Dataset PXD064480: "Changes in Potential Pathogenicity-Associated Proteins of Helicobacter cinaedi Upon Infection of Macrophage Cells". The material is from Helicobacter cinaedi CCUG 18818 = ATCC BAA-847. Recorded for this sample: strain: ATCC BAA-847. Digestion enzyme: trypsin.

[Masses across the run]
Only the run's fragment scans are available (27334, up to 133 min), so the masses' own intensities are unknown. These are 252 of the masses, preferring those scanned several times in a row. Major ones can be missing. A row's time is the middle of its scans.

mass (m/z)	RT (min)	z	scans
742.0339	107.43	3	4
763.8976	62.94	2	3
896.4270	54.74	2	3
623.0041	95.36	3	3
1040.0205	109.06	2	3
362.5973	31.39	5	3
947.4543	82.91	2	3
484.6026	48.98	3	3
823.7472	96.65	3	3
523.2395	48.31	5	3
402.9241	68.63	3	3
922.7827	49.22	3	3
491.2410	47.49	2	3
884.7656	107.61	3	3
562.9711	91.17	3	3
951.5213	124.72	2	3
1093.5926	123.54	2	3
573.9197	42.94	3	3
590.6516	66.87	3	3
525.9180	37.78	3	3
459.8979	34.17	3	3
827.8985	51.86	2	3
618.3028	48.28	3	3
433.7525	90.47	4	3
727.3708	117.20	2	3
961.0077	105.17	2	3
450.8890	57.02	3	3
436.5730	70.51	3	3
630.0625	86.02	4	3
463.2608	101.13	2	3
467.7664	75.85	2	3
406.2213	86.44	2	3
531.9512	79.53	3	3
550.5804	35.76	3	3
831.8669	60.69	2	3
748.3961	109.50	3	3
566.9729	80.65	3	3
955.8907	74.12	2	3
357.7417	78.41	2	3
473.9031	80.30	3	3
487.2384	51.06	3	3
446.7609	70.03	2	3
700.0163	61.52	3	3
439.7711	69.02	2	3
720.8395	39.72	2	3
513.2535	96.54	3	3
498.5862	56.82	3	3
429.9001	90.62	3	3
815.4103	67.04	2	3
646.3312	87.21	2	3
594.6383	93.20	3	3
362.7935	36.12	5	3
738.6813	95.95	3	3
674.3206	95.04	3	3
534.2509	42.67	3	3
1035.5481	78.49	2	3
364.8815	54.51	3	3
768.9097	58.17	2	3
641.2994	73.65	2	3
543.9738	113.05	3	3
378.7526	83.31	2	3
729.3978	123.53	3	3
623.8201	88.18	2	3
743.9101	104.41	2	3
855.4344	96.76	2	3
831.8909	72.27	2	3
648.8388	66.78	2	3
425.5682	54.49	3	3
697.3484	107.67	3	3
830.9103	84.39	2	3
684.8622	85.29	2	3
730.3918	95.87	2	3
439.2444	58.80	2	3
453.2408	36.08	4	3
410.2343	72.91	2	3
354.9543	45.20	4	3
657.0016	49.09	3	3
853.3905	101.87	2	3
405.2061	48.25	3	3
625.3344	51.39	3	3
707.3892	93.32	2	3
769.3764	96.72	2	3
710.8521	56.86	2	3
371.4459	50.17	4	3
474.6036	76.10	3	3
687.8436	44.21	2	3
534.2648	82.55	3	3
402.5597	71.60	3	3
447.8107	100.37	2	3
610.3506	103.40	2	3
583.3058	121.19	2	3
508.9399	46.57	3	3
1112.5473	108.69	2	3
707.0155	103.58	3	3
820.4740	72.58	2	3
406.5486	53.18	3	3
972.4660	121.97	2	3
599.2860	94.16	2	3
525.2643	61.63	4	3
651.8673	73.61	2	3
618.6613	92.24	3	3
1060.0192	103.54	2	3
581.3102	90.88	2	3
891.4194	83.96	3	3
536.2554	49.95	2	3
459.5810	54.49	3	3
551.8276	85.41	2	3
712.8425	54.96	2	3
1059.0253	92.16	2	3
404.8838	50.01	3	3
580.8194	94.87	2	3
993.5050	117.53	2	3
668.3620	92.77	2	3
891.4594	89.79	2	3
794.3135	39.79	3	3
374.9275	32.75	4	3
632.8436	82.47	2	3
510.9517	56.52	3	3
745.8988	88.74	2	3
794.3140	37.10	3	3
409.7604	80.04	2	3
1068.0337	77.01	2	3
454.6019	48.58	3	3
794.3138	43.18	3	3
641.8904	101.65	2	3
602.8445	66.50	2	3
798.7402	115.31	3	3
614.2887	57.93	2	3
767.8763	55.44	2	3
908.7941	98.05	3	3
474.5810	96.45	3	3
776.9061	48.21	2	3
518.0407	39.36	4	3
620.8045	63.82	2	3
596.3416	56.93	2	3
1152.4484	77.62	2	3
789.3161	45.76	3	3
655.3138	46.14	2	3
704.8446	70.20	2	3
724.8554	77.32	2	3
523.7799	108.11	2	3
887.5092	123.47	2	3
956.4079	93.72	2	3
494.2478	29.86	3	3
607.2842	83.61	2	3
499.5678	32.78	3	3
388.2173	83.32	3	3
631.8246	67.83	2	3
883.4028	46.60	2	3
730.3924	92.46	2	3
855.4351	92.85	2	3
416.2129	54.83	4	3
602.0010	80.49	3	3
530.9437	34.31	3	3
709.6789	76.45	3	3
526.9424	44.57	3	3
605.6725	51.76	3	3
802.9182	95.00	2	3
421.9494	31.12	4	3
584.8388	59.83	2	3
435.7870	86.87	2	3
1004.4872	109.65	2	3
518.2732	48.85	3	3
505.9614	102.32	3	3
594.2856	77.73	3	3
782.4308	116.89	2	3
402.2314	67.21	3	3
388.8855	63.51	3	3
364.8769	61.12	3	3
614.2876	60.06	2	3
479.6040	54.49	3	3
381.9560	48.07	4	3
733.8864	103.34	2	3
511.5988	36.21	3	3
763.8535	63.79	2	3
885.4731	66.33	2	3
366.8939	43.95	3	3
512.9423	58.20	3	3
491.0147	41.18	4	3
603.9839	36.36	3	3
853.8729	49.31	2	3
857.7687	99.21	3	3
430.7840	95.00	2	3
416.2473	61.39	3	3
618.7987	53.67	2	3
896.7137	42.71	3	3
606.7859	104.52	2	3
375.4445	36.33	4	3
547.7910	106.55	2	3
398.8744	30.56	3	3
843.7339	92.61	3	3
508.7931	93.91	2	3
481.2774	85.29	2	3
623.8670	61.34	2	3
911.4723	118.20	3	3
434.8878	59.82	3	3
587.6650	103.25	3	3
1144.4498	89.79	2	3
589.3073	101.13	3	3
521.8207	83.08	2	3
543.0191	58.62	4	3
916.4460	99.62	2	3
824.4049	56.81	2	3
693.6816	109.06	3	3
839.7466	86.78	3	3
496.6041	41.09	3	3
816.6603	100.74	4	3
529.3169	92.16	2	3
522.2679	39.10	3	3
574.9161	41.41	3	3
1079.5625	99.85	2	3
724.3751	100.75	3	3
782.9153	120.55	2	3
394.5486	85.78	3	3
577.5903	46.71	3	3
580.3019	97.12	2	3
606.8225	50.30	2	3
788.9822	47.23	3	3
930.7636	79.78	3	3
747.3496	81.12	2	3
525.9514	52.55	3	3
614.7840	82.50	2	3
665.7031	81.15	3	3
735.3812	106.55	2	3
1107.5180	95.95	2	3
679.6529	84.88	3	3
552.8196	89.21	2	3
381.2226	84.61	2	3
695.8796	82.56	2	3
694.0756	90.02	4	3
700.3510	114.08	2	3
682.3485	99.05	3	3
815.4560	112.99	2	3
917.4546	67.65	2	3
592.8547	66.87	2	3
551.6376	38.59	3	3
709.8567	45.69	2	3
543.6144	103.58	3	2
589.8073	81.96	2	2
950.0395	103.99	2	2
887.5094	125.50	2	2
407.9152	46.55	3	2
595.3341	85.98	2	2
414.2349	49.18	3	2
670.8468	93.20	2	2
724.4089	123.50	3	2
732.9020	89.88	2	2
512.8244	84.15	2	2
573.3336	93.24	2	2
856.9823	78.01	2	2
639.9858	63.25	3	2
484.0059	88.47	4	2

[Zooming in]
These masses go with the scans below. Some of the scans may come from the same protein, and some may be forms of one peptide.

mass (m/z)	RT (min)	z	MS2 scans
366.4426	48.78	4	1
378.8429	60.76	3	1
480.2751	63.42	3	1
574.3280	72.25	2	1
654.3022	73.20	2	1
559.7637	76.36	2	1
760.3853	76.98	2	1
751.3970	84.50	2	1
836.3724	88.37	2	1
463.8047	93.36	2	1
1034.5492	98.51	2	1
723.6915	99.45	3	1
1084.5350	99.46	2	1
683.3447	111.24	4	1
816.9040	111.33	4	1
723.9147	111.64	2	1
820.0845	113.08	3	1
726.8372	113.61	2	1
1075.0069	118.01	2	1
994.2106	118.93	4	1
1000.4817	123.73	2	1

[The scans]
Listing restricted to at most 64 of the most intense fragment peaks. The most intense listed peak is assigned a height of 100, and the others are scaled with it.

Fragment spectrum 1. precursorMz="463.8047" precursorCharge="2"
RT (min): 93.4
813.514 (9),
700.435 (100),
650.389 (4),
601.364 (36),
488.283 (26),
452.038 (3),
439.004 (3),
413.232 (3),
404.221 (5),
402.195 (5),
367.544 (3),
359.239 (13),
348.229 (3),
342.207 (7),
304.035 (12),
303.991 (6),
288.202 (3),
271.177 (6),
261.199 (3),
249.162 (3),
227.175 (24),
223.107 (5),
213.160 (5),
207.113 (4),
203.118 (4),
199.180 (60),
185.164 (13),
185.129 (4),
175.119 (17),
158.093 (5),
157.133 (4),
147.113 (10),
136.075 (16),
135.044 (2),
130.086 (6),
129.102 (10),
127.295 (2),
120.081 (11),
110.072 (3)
Sequence: LIVIEALR (0.99)
Ions assigned:
y1 175.12
y2 288.20
y3 359.24
y4 488.28
y5 601.36
y6 700.44
y7 813.51
b2 227.18
y1-NH3 158.09
y2-NH3 271.18
y6-NH3^2+ 342.21
a2 199.18
AL-CO internal 157.13
AL internal 185.13
IV-CO internal 185.16
IV internal 213.16

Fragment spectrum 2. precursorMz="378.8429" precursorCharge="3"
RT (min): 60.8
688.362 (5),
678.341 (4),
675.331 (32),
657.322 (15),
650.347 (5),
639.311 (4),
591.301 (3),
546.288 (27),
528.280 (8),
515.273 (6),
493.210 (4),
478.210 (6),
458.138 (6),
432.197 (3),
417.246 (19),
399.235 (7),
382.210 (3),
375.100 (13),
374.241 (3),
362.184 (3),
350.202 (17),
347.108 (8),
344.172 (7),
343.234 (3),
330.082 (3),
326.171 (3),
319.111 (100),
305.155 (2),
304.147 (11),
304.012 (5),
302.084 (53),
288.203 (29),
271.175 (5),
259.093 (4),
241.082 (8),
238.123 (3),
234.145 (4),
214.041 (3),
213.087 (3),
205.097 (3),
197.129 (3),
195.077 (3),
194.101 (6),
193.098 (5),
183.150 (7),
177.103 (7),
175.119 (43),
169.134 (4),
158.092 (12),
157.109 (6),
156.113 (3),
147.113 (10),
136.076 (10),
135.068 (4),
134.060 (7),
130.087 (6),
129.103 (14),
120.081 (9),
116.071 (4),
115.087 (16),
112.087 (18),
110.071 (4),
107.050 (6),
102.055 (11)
Sequence: QSLYFDM[Oxidation]SK (0.90)
Ions assigned:
y1 147.11
y2 234.15
b5 639.31
y1-H2O 129.10
y1-NH3 130.09
imm F 120.08
imm Y 136.08

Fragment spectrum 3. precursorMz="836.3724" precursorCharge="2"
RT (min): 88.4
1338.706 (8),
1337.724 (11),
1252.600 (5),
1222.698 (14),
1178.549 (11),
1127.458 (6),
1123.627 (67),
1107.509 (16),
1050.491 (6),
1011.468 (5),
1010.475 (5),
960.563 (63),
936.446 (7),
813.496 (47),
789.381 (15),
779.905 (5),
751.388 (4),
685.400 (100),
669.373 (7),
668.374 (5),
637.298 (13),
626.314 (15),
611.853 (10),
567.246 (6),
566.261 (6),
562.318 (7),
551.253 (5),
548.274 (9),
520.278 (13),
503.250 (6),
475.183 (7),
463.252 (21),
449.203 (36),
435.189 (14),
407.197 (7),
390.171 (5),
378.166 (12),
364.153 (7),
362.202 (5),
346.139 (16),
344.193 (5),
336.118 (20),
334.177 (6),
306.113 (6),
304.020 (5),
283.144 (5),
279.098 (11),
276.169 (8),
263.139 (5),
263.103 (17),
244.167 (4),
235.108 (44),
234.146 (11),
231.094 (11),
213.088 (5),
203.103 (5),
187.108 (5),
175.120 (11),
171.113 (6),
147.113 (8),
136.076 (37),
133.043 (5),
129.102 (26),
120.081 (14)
Sequence: DFTEAGNFYYTQSK as its M+1 isotope (0.99)
Ions assigned:
y1 147.11
y2 234.15
y3 362.20
y4 463.25
y5 626.31
y6 789.38
y7 936.45
y8 1050.49
y9 1107.51
y10 1178.55
b2 263.10
b3 364.15
y1-H2O 129.10
y3-H2O 344.19
b3-H2O 346.14
b4-H2O 475.18
a2 235.11
FTE internal 378.17
FTEA internal 449.20
imm F 120.08
imm Y 136.08

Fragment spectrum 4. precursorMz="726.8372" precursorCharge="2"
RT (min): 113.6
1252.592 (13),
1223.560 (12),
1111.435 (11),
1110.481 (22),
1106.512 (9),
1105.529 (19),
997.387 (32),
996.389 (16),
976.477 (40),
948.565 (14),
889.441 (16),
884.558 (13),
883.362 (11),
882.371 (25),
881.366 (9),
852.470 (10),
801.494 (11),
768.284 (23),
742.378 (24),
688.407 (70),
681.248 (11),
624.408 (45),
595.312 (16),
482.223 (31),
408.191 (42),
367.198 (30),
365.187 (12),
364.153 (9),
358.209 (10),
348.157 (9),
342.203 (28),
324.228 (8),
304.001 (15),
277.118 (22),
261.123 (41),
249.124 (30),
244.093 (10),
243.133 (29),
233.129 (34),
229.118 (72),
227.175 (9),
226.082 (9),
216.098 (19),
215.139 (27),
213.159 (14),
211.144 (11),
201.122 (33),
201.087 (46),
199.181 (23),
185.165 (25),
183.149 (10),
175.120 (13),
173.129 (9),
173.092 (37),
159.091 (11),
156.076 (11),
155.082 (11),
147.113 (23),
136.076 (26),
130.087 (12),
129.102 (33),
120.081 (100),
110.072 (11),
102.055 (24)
Sequence: AEFESFFIDGYK (0.99)
Ions assigned:
y1 147.11
y3 367.20
y4 482.22
y5 595.31
y6 742.38
y7 889.44
y8 976.48
y9 1105.53
y10 1252.59
b2 201.09
b3 348.16
y1-H2O 129.10
y1-NH3 130.09
a2 173.09
FES internal 364.15
imm E 102.06
imm F 120.08
imm Y 136.08

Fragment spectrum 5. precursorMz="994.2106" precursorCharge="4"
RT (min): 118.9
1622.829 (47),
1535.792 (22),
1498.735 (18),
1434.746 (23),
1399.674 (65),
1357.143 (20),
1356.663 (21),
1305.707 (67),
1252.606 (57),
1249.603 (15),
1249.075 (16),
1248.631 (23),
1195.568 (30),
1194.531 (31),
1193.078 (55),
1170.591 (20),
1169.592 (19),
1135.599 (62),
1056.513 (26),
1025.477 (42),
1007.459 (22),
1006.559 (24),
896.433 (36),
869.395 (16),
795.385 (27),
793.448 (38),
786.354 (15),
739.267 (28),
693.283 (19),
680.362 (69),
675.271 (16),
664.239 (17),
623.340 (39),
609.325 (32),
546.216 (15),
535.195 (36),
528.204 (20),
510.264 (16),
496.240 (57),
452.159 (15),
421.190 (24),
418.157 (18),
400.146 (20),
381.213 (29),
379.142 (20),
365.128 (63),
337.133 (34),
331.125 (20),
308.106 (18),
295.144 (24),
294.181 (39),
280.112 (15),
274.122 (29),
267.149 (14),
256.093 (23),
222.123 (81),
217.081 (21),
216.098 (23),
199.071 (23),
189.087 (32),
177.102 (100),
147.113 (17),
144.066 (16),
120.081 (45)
Sequence: unidentified

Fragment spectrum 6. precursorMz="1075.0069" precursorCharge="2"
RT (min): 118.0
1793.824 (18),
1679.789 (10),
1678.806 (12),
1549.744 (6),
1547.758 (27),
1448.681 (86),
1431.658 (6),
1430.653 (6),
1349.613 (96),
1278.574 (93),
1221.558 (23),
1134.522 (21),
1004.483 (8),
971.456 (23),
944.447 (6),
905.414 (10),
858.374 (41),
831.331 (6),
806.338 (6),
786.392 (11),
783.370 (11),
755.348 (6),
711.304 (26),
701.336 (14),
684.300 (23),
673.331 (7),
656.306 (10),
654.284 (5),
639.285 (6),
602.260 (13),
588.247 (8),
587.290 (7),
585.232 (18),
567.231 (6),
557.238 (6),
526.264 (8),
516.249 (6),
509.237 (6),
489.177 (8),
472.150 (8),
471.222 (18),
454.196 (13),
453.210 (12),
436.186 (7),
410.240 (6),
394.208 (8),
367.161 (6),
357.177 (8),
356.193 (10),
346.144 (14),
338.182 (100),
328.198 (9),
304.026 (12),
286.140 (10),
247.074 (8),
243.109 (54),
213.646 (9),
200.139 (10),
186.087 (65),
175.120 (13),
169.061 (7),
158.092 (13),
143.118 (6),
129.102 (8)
Sequence: NAGIDMVVAGSYIFGSNDYR (0.99)
Ions assigned:
y1 175.12
y2 338.18
y3 453.21
y5 654.28
y6 711.30
y7 858.37
y8 971.46
y9 1134.52
y10 1221.56
y11 1278.57
y12 1349.61
y13 1448.68
y14 1547.76
y16 1793.82
b2 186.09
b3 243.11
b4 356.19
b5 471.22
b6 602.26
b7 701.34
y3-NH3 436.19
y13-NH3 1431.66
b2-NH3 169.06
b5-NH3 454.20
b6-NH3 585.23
b7-NH3 684.30
b8-NH3 783.37
b17-NH3 1679.79
a2 158.09
a4 328.20
a7 673.33
DM internal 247.07
GID internal 286.14
DMV internal 346.14
AGID internal 357.18

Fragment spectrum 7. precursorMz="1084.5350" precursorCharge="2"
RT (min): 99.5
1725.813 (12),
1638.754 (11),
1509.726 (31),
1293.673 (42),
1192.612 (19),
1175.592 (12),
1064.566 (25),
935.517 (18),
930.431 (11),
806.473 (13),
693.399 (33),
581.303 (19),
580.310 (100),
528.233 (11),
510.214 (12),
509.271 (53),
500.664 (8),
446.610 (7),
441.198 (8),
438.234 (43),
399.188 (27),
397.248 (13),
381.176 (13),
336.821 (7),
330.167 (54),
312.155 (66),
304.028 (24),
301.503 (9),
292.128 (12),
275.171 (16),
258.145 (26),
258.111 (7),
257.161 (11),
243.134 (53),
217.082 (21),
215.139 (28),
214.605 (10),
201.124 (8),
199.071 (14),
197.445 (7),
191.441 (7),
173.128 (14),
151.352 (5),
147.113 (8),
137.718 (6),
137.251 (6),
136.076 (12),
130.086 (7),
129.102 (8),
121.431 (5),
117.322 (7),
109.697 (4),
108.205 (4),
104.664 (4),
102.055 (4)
Sequence: IESLSESETQEELIAAYQK (0.99)
Ions assigned:
y1 147.11
y2 275.17
y3 438.23
y4 509.27
y5 580.31
y6 693.40
y7 806.47
y8 935.52
y9 1064.57
y10 1192.61
y11 1293.67
y13 1509.73
y14 1638.75
y15 1725.81
b2 243.13
b3 330.17
y1-H2O 129.10
y1-NH3 130.09
y2-H2O 257.16
y2-NH3 258.15
y10-NH3 1175.59
b3-H2O 312.16
a2 215.14
SL-CO internal 173.13
ES-H2O internal 199.07
SL internal 201.12
ES internal 217.08
YQ internal 292.13
imm E 102.06
imm Y 136.08

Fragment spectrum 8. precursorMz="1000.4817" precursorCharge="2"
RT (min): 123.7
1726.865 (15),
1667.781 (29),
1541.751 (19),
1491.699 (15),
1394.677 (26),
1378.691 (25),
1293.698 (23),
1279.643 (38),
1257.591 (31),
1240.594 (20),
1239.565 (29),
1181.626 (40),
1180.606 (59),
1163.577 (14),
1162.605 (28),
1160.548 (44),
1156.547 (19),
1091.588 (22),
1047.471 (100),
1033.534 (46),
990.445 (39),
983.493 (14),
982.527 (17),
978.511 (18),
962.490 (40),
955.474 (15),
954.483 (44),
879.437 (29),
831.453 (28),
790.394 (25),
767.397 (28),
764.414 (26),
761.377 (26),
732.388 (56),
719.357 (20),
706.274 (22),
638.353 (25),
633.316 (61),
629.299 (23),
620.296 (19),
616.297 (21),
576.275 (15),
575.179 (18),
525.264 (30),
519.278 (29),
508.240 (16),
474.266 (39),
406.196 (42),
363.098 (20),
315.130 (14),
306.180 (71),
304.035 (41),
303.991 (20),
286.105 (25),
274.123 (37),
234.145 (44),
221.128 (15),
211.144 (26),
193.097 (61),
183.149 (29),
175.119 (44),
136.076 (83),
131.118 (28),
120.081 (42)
Sequence: not identified

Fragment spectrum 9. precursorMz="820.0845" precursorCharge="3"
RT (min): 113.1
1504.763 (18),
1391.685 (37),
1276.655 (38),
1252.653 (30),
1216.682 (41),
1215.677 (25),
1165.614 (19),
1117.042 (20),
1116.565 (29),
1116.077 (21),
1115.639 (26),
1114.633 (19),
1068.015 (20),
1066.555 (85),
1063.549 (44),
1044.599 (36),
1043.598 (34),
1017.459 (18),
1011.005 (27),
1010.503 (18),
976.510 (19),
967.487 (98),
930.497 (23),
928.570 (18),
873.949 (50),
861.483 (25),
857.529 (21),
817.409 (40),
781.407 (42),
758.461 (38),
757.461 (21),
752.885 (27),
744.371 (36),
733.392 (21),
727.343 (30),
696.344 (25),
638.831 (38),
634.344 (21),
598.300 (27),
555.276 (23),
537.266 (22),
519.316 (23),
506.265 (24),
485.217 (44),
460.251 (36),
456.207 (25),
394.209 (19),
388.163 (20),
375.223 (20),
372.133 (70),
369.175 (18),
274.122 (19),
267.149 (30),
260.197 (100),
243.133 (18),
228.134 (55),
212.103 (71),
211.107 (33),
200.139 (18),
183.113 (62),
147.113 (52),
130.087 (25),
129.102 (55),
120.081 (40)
Sequence: LNPNC[Carbamidomethyl]LLEIDGGVSDKNIMDLK (0.99)
Ions assigned:
y1 147.11
y2 260.20
y3 375.22
y4 506.27
y6 733.39
y7 861.48
y8 976.51
y9 1063.55
y12 1276.66
y12^2+ 638.83
y13 1391.69
y13^2+ 696.34
y14 1504.76
y14^2+ 752.89
y15^2+ 817.41
y16^2+ 873.95
y17^2+ 930.50
y18^2+ 1010.50
b2 228.13
y1-H2O 129.10
y1-NH3 130.09
y14-NH3^2+ 744.37
b2-NH3 211.11
a2 200.14
PNC[Carbamidomethyl] internal 372.13
NC[Carbamidomethyl]L internal 388.16
PNC[Carbamidomethyl]L internal 485.22
PNC[Carbamidomethyl]LL internal 598.30
PNC[Carbamidomethyl]LLE internal 727.34
y18^2+ iso1 1011.01

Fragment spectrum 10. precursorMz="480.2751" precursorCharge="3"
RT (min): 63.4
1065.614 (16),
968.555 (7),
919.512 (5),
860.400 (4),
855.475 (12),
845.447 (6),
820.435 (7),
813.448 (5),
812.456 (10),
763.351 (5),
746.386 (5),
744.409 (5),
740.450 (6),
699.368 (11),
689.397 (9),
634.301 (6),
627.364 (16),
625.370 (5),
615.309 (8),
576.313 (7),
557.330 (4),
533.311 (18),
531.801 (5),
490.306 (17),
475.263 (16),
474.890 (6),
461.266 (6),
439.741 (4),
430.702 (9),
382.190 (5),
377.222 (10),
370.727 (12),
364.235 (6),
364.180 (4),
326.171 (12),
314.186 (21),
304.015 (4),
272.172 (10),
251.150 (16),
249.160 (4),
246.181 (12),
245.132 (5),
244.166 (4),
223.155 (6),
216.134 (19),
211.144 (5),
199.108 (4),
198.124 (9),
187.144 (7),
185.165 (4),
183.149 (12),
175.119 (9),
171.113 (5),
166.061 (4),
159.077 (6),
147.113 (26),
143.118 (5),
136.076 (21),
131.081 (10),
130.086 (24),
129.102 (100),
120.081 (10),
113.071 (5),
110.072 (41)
Sequence: ASSKPLDIHLMVK (0.99)
Ions assigned:
y1 147.11
y2 246.18
y3 377.22
y4 490.31
y5 627.36
y5^2+ 314.19
y6 740.45
y6^2+ 370.73
y7 855.48
y8 968.56
y9 1065.61
y9^2+ 533.31
b2 159.08
b7 699.37
b8 812.46
b9^2+ 475.26
b10^2+ 531.80
y1-H2O 129.10
y1-NH3 130.09
a2 131.08
PL-CO internal 183.15
SK-H2O internal 198.12
PL internal 211.14
SK internal 216.13
IH-CO internal 223.16
LM internal 245.13
IH internal 251.15
PLD internal 326.17
IHL internal 364.24
HLM internal 382.19
PLDIH internal 576.31
PLDIHL internal 689.40
imm H 110.07

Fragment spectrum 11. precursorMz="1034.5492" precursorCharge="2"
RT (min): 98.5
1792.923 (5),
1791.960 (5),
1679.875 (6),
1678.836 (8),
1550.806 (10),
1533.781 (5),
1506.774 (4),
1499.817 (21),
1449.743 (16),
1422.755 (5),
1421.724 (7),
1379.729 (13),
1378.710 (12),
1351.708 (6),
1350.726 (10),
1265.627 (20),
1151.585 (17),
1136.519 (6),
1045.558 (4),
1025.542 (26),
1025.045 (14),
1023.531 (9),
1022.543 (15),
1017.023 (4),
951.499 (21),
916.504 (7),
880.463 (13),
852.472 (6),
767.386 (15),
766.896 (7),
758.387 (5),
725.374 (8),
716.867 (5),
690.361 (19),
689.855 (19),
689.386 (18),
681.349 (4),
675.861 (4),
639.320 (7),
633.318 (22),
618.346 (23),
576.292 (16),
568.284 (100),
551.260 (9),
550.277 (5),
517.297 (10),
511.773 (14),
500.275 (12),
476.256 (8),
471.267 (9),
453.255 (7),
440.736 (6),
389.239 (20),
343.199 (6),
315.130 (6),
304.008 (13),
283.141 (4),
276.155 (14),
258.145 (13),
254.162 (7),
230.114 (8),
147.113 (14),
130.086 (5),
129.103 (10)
Sequence: no reliable match

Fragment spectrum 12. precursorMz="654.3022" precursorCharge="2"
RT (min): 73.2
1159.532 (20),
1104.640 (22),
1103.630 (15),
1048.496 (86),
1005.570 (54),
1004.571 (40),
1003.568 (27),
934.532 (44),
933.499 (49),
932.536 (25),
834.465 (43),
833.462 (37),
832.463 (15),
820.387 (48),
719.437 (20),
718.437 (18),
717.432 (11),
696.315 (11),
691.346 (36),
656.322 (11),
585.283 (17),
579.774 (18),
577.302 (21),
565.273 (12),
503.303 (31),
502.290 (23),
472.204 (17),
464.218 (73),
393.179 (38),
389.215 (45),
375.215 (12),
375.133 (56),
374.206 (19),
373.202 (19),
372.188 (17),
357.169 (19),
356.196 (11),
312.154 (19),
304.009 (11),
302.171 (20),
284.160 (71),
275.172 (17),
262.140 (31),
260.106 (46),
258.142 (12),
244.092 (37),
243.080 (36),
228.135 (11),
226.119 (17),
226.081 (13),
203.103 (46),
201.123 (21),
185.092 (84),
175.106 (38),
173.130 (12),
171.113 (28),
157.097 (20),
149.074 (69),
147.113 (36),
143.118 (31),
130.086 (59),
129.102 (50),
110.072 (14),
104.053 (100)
Sequence: MQDIENIAMDK (0.99)
Ions assigned:
y1 147.11
y2 262.14
y3 393.18
y4 464.22
y5 577.30
y6 691.35
y7 820.39
y9 1048.50
b2 260.11
b3 375.13
y1-H2O 129.10
y1-NH3 130.09
y10-NH3 1159.53
y10-H2O^2+ 579.77
b2-NH3 243.08
DIEN internal 472.20
imm M 104.05

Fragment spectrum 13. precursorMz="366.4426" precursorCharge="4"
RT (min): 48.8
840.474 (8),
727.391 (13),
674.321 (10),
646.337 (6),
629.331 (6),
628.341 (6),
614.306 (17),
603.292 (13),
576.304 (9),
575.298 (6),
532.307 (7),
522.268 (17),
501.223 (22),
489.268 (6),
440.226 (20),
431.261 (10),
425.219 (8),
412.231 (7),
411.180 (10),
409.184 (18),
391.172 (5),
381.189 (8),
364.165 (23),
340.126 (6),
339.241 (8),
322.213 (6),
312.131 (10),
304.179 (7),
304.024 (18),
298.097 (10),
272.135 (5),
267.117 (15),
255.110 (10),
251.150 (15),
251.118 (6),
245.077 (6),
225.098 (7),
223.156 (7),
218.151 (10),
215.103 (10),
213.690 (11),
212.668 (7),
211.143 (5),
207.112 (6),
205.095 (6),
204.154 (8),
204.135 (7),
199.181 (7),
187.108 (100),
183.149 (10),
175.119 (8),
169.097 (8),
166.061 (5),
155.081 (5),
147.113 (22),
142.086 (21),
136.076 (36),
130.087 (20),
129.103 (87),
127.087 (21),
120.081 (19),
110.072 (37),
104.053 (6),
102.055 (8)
Sequence: DVPSSHLIIHC[Carbamidomethyl]GK (0.99)
Ions assigned:
y1 147.11
y2 204.14
y3 364.17
y4 501.22
y4^2+ 251.12
y5 614.31
y6 727.39
y7 840.47
y8^2+ 489.27
y10^2+ 576.30
b2 215.10
b8^2+ 425.22
y1-H2O 129.10
y1-NH3 130.09
y7-NH3^2+ 412.23
a2 187.11
SSH internal 312.13
PSSH internal 409.18
IHC[Carbamidomethyl] internal 411.18
PSSHL internal 522.27
imm H 110.07

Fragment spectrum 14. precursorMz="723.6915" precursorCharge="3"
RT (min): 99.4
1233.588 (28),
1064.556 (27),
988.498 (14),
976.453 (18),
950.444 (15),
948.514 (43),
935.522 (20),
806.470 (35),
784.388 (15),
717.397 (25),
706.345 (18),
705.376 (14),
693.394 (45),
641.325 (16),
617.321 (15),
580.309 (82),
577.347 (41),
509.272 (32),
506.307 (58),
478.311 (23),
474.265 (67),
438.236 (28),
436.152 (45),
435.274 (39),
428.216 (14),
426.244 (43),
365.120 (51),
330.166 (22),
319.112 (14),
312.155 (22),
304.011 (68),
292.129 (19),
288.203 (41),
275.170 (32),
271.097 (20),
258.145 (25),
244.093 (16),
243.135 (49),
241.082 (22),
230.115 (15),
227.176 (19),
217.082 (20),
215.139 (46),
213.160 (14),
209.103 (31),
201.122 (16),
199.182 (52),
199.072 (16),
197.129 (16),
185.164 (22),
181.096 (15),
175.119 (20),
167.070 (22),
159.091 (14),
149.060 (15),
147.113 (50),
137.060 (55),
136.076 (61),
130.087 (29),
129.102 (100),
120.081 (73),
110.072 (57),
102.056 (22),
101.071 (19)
Sequence: IESLSESETQEELIAAYQK as its M+1 isotope (0.98)
Ions assigned:
y1 147.11
y2 275.17
y3 438.24
y4 509.27
y5 580.31
y6 693.39
y7 806.47
y8 935.52
y9 1064.56
b2 243.14
b3 330.17
b9 976.45
y1-H2O 129.10
y1-NH3 130.09
y2-NH3 258.15
b3-H2O 312.16
b6-H2O 641.33
a2 215.14
imm Q 101.07
imm E 102.06
imm Y 136.08

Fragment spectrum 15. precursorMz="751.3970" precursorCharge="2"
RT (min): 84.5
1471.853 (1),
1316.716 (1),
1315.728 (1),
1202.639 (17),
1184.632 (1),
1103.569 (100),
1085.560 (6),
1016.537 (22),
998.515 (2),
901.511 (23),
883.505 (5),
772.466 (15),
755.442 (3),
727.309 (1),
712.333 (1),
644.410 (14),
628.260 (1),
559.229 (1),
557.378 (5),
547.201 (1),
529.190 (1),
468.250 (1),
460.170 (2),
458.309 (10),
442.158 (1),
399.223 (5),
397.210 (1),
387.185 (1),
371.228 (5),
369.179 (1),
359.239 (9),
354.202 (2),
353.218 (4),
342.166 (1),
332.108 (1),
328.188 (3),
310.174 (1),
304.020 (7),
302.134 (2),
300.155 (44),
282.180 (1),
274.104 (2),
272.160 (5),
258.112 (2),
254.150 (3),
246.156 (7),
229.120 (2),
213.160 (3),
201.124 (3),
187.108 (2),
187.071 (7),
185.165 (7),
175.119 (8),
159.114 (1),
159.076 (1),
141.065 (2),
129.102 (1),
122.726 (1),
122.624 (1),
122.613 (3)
Sequence: ADLVSDEQSVVLAR (0.99)
Ions assigned:
y1 175.12
y2 246.16
y3 359.24
y4 458.31
y5 557.38
y6 644.41
y7 772.47
y8 901.51
y9 1016.54
y10 1103.57
y11 1202.64
y12 1315.73
b2 187.07
b3 300.16
b4 399.22
y7-NH3 755.44
y8-H2O 883.51
y10-H2O 1085.56
y11-H2O 1184.63
b5-H2O 468.25
a2 159.08
a3 272.16
a4 371.23
VS-CO internal 159.11
LV-CO internal 185.17
VS internal 187.11
DL-CO internal 201.12
LV internal 213.16
DL internal 229.12
VSD internal 302.13
DLV internal 328.19
SDE internal 332.11
SDEQ internal 460.17

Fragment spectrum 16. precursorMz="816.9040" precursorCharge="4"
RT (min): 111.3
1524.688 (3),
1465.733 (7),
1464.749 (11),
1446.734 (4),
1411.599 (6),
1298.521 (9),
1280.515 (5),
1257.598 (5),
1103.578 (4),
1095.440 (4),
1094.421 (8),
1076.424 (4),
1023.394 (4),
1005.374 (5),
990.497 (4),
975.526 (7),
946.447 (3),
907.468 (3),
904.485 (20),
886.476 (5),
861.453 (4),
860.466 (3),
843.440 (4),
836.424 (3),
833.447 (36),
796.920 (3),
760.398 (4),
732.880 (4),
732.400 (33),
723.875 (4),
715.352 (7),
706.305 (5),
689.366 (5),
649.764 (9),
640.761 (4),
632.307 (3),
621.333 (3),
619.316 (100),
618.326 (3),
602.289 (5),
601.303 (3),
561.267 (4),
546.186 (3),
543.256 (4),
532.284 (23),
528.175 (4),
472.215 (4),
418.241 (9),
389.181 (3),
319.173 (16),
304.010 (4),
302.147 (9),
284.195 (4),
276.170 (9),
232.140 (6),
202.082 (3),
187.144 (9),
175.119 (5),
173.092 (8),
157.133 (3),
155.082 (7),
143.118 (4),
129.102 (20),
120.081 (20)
Sequence: no peptide assigned

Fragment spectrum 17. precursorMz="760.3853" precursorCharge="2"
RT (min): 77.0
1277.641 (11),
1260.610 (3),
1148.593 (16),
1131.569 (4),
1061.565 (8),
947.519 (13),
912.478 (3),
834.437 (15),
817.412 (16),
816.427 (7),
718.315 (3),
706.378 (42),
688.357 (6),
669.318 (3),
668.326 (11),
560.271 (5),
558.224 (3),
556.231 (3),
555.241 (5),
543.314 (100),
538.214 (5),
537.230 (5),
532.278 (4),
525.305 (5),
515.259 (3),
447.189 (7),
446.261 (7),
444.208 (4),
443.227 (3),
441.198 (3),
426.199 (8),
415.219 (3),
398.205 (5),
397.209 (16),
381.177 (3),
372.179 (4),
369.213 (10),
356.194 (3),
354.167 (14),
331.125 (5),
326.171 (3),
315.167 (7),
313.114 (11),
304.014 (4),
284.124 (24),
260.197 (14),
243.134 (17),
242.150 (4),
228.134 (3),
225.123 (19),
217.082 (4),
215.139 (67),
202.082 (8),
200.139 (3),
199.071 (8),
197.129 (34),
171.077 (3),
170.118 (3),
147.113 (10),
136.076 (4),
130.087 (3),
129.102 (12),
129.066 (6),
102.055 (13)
Sequence: EIESNLQYPGEIK (0.99)
Ions assigned:
y1 147.11
y2 260.20
y4 446.26
y5 543.31
y6 706.38
y7 834.44
y8 947.52
y9 1061.57
y10 1148.59
y11 1277.64
b2 243.13
b3 372.18
y1-H2O 129.10
y1-NH3 130.09
y5-H2O 525.31
y7-H2O 816.43
y7-NH3 817.41
y10-NH3 1131.57
y11-NH3 1260.61
b2-H2O 225.12
b3-H2O 354.17
b4-H2O 441.20
b5-H2O 555.24
b6-H2O 668.33
a1 102.06
a2 215.14
ES-H2O internal 199.07
NL-CO internal 200.14
SN internal 202.08
ES internal 217.08
NL internal 228.13
LQ internal 242.15
PGE internal 284.12
ESN-H2O internal 313.11
SNL internal 315.17
ESN internal 331.13
NLQ internal 356.19
PGEI internal 397.21
SNLQ internal 443.23
IESN internal 444.21
YPGE internal 447.19
imm Y 136.08

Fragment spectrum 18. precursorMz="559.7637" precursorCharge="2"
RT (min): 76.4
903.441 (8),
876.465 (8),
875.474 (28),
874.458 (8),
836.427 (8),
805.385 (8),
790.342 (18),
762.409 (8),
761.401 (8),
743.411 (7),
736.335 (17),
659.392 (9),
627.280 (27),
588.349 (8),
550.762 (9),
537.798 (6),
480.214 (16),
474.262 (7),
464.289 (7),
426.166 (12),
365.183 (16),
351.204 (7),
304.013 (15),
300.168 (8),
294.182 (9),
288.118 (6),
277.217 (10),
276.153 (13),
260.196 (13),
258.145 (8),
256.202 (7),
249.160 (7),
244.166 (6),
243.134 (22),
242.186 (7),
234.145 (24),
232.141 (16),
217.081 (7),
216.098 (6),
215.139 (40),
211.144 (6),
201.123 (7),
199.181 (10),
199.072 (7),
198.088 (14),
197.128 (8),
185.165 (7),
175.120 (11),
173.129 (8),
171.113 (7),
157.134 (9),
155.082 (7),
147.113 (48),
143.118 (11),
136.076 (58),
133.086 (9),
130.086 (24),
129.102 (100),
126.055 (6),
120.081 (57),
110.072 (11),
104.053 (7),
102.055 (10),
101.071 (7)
Sequence: QSLYFDMSK (0.99)
Ions assigned:
y1 147.11
y2 234.15
y3 365.18
y4 480.21
y5 627.28
y6 790.34
y7 903.44
b2 216.10
y1-H2O 129.10
y1-NH3 130.09
b2-H2O 198.09
b2-NH3 199.07
b6-H2O 736.34
a1 101.07
p-H2O^2+ 550.76
YFD internal 426.17
imm M 104.05
imm F 120.08
imm Y 136.08

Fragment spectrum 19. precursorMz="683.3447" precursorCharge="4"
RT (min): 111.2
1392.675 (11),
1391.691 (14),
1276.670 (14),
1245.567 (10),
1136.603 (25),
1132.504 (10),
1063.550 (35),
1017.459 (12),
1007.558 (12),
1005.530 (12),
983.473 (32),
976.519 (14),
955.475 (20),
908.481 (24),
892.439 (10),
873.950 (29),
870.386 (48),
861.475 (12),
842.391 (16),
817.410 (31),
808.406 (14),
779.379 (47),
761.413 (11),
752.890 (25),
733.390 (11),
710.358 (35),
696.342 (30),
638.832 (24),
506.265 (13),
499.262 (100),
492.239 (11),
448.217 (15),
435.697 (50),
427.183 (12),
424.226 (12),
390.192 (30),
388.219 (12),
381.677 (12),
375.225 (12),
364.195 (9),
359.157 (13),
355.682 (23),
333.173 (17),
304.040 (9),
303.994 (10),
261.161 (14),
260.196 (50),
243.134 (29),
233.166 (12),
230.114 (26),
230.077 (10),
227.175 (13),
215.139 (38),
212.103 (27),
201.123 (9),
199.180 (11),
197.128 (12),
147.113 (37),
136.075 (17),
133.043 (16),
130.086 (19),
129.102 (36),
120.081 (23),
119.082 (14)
Sequence: DRLNPNC[Carbamidomethyl]LLEIDGGVSDKNIMDLK as its M+1 isotope (0.99)
Ions assigned:
y1 147.11
y2 260.20
y3 375.23
y4 506.27
y6 733.39
y7 861.48
y8 976.52
y9 1063.55
y12 1276.67
y12^2+ 638.83
y13 1391.69
y13^2+ 696.34
y14^2+ 752.89
y15^2+ 817.41
y16^2+ 873.95
b4 499.26
b6 710.36
b6^2+ 355.68
b7 870.39
b7^2+ 435.70
b8 983.47
b8^2+ 492.24
y1-H2O 129.10
y1-NH3 130.09
y15-H2O^2+ 808.41
b7-NH3^2+ 427.18
a7 842.39
a8 955.48
LL-CO internal 199.18
NP internal 212.10
LE-CO internal 215.14
LL internal 227.18
DGG internal 230.08
LE internal 243.13
GVSD internal 359.16
imm C(cam) 133.04

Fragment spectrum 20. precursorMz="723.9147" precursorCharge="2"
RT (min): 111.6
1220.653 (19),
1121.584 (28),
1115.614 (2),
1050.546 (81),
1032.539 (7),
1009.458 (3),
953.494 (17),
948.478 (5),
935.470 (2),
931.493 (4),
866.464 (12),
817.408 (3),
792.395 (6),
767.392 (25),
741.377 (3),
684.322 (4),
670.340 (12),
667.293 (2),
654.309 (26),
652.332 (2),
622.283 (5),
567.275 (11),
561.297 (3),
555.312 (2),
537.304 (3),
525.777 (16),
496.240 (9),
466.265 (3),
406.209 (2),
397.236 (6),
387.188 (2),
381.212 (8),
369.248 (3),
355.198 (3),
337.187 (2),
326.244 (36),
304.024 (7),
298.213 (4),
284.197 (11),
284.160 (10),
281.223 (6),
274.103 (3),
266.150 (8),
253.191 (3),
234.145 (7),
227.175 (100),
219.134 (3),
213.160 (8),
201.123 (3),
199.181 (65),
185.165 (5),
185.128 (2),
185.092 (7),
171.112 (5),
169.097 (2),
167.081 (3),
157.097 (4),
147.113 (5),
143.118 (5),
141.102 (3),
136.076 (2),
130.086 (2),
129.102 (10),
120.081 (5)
Sequence: ILVAPSVLSADFSK (0.99)
Ions assigned:
y1 147.11
y2 234.15
y3 381.21
y4 496.24
y5 567.28
y6 654.31
y7 767.39
y8 866.46
y9 953.49
y10 1050.55
y10^2+ 525.78
y11 1121.58
y11^2+ 561.30
y12 1220.65
b2 227.18
b3 326.24
y1-H2O 129.10
y1-NH3 130.09
y10-H2O 1032.54
a2 199.18
AP-CO internal 141.10
VA-CO internal 143.12
PS-CO internal 157.10
PS-H2O internal 167.08
AP internal 169.10
VA internal 171.11
PS internal 185.09
LV-CO internal 185.17
LS internal 201.12
LV internal 213.16
PSV-H2O internal 266.15
SAD internal 274.10
PSV internal 284.16
LVA internal 284.20
VAPS internal 355.20
LSAD internal 387.19
PSVLSA internal 555.31
imm F 120.08

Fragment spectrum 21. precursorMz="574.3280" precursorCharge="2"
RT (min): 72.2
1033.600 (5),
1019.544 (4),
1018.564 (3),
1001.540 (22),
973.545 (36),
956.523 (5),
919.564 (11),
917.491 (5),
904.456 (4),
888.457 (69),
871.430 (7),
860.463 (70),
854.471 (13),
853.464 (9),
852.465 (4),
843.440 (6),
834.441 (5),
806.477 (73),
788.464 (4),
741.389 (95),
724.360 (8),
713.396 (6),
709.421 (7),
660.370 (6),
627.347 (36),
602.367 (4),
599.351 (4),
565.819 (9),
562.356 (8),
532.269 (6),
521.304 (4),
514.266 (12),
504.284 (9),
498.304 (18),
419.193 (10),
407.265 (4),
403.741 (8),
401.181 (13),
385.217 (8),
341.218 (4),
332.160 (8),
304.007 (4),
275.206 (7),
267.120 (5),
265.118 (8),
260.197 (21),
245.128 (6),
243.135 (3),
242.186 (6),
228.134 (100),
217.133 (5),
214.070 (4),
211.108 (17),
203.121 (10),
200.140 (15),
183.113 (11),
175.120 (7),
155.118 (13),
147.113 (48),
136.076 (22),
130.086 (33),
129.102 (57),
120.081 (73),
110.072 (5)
Sequence: REVLENFLK (0.99)
Ions assigned:
y1 147.11
y2 260.20
y3 407.27
y4 521.30
b3 385.22
b4 498.30
b5 627.35
b6 741.39
b7 888.46
b8 1001.54
y1-H2O 129.10
y1-NH3 130.09
y2-H2O 242.19
y4-NH3 504.28
b6-NH3 724.36
b7-NH3 871.43
a5 599.35
a6 713.40
a7 860.46
a8 973.55
p-NH3^2+ 565.82
LE internal 243.14
imm F 120.08

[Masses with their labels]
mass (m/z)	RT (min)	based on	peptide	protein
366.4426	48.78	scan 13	DVPSSHLIIHC[Carbamidomethyl]GK	Fibronectin/fibrinogen-binding protein (A0AAI8QI28)
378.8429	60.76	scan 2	QSLYFDM[Oxidation]SK	Fibronectin/fibrinogen-binding protein (A0AAI8QI28)
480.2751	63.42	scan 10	ASSKPLDIHLMVK	rpe
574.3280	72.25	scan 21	REVLENFLK	rny
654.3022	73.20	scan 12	MQDIENIAMDK	rny
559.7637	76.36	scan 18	QSLYFDMSK	Fibronectin/fibrinogen-binding protein (A0AAI8QI28)
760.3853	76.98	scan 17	EIESNLQYPGEIK	rny
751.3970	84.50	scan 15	ADLVSDEQSVVLAR	rny
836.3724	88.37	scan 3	DFTEAGNFYYTQSK as its M+1 isotope	Fibronectin/fibrinogen-binding protein (A0AAI8QI28)
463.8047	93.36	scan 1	LIVIEALR	Fibronectin/fibrinogen-binding protein (A0AAI8QI28)
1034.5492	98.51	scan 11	unknown	-
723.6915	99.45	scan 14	IESLSESETQEELIAAYQK as its M+1 isotope	Fibronectin/fibrinogen-binding protein (A0AAI8QI28)
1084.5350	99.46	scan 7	IESLSESETQEELIAAYQK	Fibronectin/fibrinogen-binding protein (A0AAI8QI28)
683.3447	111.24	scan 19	DRLNPNC[Carbamidomethyl]LLEIDGGVSDKNIMDLK as its M+1 isotope	rpe
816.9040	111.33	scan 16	unknown	-
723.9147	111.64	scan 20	ILVAPSVLSADFSK	rpe
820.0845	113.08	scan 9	LNPNC[Carbamidomethyl]LLEIDGGVSDKNIMDLK	rpe
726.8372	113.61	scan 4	AEFESFFIDGYK	Fibronectin/fibrinogen-binding protein (A0AAI8QI28)
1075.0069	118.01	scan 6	NAGIDMVVAGSYIFGSNDYR	rpe
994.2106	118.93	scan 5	unknown	-
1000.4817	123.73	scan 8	unknown	-

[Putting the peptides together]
- Scans 1, 2, 3, 4, 7, 13, 14 and 18: 6 peptides of Fibronectin/fibrinogen-binding protein (HCBAA847_2174, A0AAI8QI28). These scans cover residues 42-50, 132-139, 167-185, 273-286, 343-354 and 382-394 of its 465 residues.
- Scans 6, 9, 10, 19 and 20: 5 peptides of Ribulose-phosphate 3-epimerase (rpe, A0AAI8QGF5). These scans cover residues 13-26, 68-80 and 174-217 of its 224 residues.
- Scans 12, 15, 17 and 21: 4 peptides of Ribonuclease Y (rny, A0AAI8ML21). These scans cover residues 438-446, 448-458, 479-492 and 497-509 of its 523 residues.